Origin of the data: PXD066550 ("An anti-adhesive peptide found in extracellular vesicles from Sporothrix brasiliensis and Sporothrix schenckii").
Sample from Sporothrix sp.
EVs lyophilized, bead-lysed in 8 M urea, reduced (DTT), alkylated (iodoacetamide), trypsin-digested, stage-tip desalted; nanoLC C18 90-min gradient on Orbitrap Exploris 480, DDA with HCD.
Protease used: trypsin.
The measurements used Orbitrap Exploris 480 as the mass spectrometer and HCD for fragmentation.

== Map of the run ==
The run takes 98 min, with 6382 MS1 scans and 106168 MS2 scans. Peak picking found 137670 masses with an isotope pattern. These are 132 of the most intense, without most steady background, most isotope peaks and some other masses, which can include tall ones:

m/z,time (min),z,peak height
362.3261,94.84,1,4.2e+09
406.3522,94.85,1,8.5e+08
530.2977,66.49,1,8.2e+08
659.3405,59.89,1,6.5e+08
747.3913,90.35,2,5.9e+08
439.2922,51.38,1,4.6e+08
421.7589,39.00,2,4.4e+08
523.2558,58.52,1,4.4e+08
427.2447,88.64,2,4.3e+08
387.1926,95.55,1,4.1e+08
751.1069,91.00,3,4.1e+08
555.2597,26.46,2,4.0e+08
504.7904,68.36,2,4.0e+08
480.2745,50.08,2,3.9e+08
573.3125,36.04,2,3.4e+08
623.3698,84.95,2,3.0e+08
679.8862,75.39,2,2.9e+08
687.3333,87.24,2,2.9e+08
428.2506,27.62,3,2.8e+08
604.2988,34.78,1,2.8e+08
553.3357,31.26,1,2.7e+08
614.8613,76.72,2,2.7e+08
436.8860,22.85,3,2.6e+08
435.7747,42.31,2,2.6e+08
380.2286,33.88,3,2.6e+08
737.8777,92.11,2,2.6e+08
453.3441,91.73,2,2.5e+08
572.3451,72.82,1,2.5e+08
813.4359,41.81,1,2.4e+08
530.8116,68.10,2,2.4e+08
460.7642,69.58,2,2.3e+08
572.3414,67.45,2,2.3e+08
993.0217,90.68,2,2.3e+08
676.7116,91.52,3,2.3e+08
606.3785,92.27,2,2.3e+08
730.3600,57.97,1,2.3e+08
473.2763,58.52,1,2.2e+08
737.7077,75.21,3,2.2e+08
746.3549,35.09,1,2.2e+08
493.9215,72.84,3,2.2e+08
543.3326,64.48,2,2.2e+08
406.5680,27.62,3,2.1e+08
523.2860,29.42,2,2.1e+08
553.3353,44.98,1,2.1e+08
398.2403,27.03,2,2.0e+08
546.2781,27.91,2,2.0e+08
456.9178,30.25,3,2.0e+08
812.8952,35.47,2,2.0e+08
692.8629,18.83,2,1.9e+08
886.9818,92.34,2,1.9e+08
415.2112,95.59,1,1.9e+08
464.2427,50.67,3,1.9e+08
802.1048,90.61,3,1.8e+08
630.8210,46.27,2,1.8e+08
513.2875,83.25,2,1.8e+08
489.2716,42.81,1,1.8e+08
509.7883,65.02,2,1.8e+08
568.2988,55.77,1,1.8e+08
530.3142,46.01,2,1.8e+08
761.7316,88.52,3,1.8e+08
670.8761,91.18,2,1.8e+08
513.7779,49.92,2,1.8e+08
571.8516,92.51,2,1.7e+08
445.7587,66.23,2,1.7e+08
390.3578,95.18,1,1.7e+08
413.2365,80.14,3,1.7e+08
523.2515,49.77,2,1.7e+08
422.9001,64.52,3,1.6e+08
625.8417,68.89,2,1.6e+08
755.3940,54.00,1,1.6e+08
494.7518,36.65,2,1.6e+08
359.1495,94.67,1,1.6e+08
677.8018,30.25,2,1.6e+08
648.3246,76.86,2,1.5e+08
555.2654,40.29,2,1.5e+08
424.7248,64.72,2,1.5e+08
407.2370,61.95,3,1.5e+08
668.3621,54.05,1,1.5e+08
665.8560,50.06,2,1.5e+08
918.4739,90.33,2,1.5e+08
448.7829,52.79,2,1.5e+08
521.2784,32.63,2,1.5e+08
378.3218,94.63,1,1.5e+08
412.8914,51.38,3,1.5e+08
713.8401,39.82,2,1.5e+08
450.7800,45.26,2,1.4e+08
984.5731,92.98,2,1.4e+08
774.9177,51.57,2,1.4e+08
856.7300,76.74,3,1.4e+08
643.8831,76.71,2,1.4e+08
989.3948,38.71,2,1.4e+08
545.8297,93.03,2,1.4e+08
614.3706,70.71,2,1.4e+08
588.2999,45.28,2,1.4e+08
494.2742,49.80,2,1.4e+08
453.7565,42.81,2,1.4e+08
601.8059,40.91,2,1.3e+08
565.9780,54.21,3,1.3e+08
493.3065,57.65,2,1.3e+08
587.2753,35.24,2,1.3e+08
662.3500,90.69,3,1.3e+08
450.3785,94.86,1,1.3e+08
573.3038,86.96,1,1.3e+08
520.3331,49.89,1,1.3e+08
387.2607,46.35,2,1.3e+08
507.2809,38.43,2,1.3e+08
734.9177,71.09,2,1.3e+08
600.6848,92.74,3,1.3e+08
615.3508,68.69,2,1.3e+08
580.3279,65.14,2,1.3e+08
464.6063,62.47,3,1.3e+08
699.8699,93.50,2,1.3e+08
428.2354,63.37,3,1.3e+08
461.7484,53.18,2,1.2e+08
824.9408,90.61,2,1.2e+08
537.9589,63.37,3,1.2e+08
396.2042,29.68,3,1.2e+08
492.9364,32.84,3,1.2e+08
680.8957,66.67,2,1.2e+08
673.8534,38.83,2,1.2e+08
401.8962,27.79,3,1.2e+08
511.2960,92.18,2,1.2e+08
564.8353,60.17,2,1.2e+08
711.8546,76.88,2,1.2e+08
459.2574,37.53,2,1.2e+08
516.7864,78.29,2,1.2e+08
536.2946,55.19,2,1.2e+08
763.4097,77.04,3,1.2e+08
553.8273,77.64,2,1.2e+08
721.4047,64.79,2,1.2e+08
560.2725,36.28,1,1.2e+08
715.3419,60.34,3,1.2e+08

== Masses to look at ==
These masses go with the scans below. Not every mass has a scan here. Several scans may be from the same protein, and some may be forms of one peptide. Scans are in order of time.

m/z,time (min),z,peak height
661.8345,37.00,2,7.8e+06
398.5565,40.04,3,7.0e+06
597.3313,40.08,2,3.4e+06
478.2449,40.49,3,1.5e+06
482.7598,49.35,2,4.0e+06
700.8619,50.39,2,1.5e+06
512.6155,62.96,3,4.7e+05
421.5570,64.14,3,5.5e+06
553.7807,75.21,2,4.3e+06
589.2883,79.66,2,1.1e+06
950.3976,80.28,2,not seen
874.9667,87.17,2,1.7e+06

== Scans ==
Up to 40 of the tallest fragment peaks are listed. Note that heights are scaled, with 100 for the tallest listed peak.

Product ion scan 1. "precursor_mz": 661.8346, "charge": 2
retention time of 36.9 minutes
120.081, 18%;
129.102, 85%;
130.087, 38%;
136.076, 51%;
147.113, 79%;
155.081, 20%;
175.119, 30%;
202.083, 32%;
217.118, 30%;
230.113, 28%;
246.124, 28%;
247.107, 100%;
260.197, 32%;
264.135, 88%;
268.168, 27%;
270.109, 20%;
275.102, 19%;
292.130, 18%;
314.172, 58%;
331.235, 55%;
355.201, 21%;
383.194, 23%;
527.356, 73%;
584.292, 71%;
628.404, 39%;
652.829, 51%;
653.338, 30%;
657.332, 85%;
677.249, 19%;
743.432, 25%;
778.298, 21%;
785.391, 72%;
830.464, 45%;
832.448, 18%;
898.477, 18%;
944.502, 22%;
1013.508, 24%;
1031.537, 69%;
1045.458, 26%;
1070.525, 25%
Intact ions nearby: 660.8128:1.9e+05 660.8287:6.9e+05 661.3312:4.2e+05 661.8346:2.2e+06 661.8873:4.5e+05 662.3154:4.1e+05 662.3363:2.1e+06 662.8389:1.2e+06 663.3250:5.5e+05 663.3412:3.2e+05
Rank 1: QYSNSDTPVALK, probability 99%
From: Elongation factor EF-1 gamma subunit (TEF4, A0ABP0D772, Sporothrix epigloea)
Matched peaks: {"129.102": "y1-H2O", "130.087": "y1-NH3", "136.076": "immonium Y", "147.113": "y1", "202.083": "SN internal", "260.197": "y2", "264.135": "a2", "268.168": "PVA internal", "275.102": "b2-NH3", "292.130": "b2", "331.235": "y3", "527.356": "y5", "628.404": "y6", "652.829": "parent-H2O²⁺", "677.249": "b6-H2O", "743.432": "y7", "778.298": "b7-H2O", "830.464": "y8", "944.502": "y9", "1031.537": "y10", "1045.458": "b10-H2O"}

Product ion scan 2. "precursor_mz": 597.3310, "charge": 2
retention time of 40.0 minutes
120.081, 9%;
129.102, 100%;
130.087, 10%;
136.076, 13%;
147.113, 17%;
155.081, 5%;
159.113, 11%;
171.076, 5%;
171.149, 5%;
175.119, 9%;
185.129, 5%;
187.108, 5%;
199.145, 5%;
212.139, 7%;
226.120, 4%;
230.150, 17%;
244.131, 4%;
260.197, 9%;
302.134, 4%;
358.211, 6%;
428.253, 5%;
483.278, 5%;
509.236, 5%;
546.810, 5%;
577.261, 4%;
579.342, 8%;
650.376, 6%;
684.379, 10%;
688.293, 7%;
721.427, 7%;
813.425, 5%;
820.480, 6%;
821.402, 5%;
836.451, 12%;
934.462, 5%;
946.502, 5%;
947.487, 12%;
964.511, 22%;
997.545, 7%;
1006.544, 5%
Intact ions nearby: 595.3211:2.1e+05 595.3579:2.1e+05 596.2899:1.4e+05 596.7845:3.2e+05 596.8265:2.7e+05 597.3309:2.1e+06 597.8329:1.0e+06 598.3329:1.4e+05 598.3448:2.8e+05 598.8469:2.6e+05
Rank 1: TKQDYANILK, probability 99%
From: Elongation factor EF-1 gamma subunit (TEF4, A0ABP0D772, Sporothrix epigloea)
Matched peaks: {"129.102": "y1-H2O", "130.087": "y1-NH3", "136.076": "immonium Y", "147.113": "y1", "212.139": "b2-H2O", "230.150": "b2", "260.197": "y2", "358.211": "b3", "546.810": "y9²⁺", "721.427": "y6", "836.451": "y7", "934.462": "b8", "946.502": "y8-H2O", "947.487": "y8-NH3", "964.511": "y8"}

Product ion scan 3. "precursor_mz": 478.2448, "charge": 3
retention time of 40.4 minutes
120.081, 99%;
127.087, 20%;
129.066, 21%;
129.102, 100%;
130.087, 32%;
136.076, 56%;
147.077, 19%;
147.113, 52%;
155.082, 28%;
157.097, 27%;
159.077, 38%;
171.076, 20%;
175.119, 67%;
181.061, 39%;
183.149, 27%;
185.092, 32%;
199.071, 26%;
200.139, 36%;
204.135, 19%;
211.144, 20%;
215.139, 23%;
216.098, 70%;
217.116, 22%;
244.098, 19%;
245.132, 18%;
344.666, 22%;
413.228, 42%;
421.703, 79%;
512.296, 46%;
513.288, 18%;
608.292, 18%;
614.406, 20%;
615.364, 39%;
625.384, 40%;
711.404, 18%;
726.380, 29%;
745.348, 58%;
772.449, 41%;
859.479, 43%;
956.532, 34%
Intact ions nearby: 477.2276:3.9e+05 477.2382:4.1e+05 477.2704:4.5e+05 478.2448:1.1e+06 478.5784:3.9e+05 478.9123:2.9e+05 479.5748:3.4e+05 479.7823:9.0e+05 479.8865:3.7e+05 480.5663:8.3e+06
Rank 1: unidentified

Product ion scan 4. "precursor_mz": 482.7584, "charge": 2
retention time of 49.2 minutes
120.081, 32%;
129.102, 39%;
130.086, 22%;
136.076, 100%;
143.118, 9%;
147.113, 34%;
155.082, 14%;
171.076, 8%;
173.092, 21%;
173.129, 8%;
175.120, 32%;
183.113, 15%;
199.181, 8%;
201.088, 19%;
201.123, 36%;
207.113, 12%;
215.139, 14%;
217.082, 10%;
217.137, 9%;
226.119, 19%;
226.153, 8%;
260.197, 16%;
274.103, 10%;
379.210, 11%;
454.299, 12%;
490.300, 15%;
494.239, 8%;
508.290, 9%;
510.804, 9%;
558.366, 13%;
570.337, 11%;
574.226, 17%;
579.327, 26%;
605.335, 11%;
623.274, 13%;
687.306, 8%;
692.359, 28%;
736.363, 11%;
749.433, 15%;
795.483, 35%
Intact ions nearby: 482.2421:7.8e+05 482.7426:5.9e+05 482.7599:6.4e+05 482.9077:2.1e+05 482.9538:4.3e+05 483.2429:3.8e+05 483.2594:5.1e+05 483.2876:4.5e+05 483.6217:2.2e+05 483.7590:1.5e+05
Rank 1: QDYANILK, probability 90%
From: Elongation factor EF-1 gamma subunit (TEF4, A0ABP0D772, Sporothrix epigloea)
Matched peaks: {"129.102": "y1-H2O", "130.086": "y1-NH3", "136.076": "immonium Y", "147.113": "y1", "260.197": "y2", "558.366": "y5", "574.226": "b5-H2O", "687.306": "b6-H2O"}

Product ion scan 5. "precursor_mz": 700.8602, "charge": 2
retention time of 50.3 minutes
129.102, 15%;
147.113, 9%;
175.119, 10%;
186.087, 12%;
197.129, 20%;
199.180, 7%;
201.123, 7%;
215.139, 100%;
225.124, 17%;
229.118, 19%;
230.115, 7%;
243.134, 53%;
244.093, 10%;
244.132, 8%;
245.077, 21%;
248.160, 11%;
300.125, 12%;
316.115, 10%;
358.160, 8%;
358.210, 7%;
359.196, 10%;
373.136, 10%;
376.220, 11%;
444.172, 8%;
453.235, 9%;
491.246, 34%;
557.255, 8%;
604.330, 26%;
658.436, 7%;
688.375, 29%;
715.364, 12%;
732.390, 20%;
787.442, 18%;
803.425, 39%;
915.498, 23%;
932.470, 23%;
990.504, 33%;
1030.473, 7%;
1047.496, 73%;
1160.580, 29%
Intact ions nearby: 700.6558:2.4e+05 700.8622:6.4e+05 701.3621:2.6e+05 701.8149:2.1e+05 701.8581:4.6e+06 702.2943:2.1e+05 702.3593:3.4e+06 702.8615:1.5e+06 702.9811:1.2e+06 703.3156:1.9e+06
Rank 1: GGEEIQVGSIAAGGR, probability 90%
From: histidine--tRNA ligase (HTS1, A0ABP0E903, Sporothrix epigloea)
Matched peaks: {"175.119": "y1", "244.093": "b3", "373.136": "b4", "688.375": "y8", "787.442": "y9", "915.498": "y10"}

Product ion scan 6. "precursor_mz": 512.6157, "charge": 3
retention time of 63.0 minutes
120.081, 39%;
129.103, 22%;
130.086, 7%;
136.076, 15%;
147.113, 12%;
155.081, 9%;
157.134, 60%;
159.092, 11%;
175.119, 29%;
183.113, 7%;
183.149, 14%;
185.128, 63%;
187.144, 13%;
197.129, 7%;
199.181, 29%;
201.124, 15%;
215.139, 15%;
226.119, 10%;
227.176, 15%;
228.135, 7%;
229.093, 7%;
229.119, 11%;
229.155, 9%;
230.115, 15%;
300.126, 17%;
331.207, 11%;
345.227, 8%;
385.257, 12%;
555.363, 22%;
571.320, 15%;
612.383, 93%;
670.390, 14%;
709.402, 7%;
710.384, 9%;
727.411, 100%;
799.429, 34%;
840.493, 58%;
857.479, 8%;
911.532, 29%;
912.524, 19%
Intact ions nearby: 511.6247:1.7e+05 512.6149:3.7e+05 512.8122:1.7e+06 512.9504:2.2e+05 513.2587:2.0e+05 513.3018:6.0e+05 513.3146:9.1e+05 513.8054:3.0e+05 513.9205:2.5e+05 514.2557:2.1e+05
Rank 1: VQQSVHNLLADVGR, probability 65%
From: Serine/threonine-protein kinase TOR (TOR1, A0ABP0CLI6, Sporothrix eucalyptigena), if the peptide is right
Matched peaks: {"175.119": "y1", "228.135": "b2", "331.207": "y3", "710.384": "y13-NH3²⁺", "857.479": "y8"}

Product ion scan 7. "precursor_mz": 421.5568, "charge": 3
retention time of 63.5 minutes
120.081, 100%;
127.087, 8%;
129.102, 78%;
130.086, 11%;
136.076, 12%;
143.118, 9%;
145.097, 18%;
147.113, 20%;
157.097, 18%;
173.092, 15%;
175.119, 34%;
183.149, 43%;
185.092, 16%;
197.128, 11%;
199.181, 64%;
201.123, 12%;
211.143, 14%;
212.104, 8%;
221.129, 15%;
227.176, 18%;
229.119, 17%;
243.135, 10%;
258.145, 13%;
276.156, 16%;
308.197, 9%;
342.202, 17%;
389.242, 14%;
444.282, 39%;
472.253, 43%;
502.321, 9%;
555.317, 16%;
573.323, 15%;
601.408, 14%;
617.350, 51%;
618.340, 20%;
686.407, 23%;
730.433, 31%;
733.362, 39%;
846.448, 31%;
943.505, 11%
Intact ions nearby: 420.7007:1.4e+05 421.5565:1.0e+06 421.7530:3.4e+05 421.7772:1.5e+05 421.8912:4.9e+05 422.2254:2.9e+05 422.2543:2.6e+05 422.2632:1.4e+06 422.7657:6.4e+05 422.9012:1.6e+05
Rank 1: ATFPLDEWKR, probability 99%
From: Elongation factor EF-1 gamma subunit (TEF4, A0ABP0D772, Sporothrix epigloea)
Matched peaks: {"120.081": "immonium F", "145.097": "a2", "173.092": "b2", "175.119": "y1", "472.253": "y7²⁺", "618.340": "y4", "733.362": "y5", "846.448": "y6", "943.505": "y7"}

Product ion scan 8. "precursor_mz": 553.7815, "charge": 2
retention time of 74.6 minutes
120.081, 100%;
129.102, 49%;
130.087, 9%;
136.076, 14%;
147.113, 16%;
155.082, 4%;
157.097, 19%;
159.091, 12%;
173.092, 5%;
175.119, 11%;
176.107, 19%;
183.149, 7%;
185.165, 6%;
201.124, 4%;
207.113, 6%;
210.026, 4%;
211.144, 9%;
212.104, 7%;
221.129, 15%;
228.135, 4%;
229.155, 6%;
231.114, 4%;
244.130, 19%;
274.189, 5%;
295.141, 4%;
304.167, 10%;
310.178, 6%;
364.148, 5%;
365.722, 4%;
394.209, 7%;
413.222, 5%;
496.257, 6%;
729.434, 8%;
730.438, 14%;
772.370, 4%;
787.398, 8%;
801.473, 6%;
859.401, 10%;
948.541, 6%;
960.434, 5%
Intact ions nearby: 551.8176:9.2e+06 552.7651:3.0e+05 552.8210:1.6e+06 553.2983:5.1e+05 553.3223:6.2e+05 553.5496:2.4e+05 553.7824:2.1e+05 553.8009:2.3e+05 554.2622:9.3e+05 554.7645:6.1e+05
Rank 1: ATFPLDEWK, probability 90%
From: Elongation factor EF-1 gamma subunit (TEF4, A0ABP0D772, Sporothrix epigloea)
Matched peaks: {"120.081": "immonium F", "129.102": "y1-H2O", "130.087": "y1-NH3", "147.113": "y1", "155.082": "b2-H2O", "159.091": "immonium W", "173.092": "b2", "787.398": "y6"}

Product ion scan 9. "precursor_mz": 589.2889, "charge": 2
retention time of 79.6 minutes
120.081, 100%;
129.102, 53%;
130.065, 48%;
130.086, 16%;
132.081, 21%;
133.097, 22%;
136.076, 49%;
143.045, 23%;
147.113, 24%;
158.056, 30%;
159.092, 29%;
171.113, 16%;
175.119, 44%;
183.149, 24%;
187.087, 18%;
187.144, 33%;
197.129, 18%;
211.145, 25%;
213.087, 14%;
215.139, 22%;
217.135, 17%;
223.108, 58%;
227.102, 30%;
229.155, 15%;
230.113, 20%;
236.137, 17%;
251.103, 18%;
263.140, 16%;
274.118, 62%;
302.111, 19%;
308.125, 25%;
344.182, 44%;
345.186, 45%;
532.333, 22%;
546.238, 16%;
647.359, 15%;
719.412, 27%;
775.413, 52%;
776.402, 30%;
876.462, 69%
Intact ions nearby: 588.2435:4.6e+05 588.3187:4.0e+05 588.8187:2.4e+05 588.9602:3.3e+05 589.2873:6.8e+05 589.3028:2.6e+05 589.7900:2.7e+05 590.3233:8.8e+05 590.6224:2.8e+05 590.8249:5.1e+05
Rank 1: DWTGADMILR, probability 99%
From: a variant or close relative of histidine--tRNA ligase (HTS1, A0ABP0E903, Sporothrix epigloea)
Matched peaks: {"159.092": "immonium W", "175.119": "y1", "230.113": "TGA internal", "274.118": "a2", "302.111": "b2", "532.333": "y4", "647.359": "y5", "775.413": "y7", "876.462": "y8"}

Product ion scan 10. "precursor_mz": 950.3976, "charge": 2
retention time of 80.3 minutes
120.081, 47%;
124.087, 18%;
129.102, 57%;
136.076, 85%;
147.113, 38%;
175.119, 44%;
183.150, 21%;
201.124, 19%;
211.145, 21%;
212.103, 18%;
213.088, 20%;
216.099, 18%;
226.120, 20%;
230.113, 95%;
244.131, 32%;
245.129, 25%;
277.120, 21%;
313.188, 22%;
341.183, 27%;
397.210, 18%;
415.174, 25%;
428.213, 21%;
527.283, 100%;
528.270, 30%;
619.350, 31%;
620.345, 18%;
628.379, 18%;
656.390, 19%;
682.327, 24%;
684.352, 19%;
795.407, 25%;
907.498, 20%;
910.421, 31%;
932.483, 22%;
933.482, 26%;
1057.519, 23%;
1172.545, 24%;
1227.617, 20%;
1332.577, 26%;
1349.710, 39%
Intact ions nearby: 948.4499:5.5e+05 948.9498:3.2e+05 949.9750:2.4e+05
Rank 1: EFYQC[Carbamidomethyl]DFDIAGTYDR, probability 95%
From: a variant or close relative of histidine--tRNA ligase (HTS1, A0ABP0E903, Sporothrix epigloea)
Matched peaks: {"120.081": "immonium F", "136.076": "immonium Y", "175.119": "y1", "212.103": "AGT-H2O internal", "230.113": "AGT internal", "277.120": "b2", "682.327": "y6", "795.407": "y7", "910.421": "y8", "1057.519": "y9", "1172.545": "y10", "1332.577": "y11"}

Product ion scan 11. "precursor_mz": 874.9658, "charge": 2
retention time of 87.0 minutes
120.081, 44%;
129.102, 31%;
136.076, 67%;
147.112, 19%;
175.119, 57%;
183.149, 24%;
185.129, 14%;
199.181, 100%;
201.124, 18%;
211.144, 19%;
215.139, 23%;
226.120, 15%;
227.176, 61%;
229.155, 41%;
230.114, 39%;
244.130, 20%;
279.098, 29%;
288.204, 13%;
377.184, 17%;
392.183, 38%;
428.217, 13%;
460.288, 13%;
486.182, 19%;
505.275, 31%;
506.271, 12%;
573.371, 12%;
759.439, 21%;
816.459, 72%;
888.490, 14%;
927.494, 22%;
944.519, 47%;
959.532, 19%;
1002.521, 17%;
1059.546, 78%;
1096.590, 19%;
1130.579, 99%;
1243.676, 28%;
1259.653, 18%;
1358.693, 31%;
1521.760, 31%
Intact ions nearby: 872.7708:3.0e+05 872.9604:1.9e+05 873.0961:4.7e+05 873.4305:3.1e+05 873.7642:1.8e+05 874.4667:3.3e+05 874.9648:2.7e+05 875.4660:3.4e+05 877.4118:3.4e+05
Rank 1: LIYDLADQGGELTALR picked at isotope +1, probability 99%
From: histidine--tRNA ligase (HTS1, A0ABP0E903, Sporothrix epigloea)
Matched peaks: {"136.076": "immonium Y", "175.119": "y1", "185.129": "LA internal", "199.181": "a2", "215.139": "LT internal", "227.176": "b2", "279.098": "YD internal", "288.204": "y2", "392.183": "IYD internal", "428.217": "LADQ internal", "460.288": "y4", "573.371": "y5", "759.439": "y7", "816.459": "y8", "927.494": "y9-NH3", "944.519": "y9", "1059.546": "y10", "1130.579": "y11", "1243.676": "y12", "1358.693": "y13", "1521.760": "y14"}

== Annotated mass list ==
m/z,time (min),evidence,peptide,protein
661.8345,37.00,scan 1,QYSNSDTPVALK,TEF4
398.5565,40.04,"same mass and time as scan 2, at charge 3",TKQDYANILK,TEF4
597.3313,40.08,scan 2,TKQDYANILK,TEF4
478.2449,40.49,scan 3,unlabelled,-
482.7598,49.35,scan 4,QDYANILK,TEF4
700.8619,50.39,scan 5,GGEEIQVGSIAAGGR,HTS1
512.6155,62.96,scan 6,VQQSVHNLLADVGR (uncertain),"TOR1, if the peptide is right"
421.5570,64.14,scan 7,ATFPLDEWKR,TEF4
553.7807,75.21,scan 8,ATFPLDEWK,TEF4
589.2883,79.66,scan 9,DWTGADMILR,a variant or close relative of HTS1
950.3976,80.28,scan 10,EFYQC[Carbamidomethyl]DFDIAGTYDR,a variant or close relative of HTS1
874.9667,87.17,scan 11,LIYDLADQGGELTALR picked at isotope +1,HTS1

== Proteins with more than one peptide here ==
- Scans 1, 2, 4, 7 and 8: 5 peptides of Elongation factor EF-1 gamma subunit (TEF4, A0ABP0D772, Sporothrix epigloea). These scans cover residues 86-95 and 260-281 of its 410 residues.
- Scans 5, 9, 10 and 11: 4 peptides of histidine--tRNA ligase (HTS1, A0ABP0E903, Sporothrix epigloea) or of its close relatives.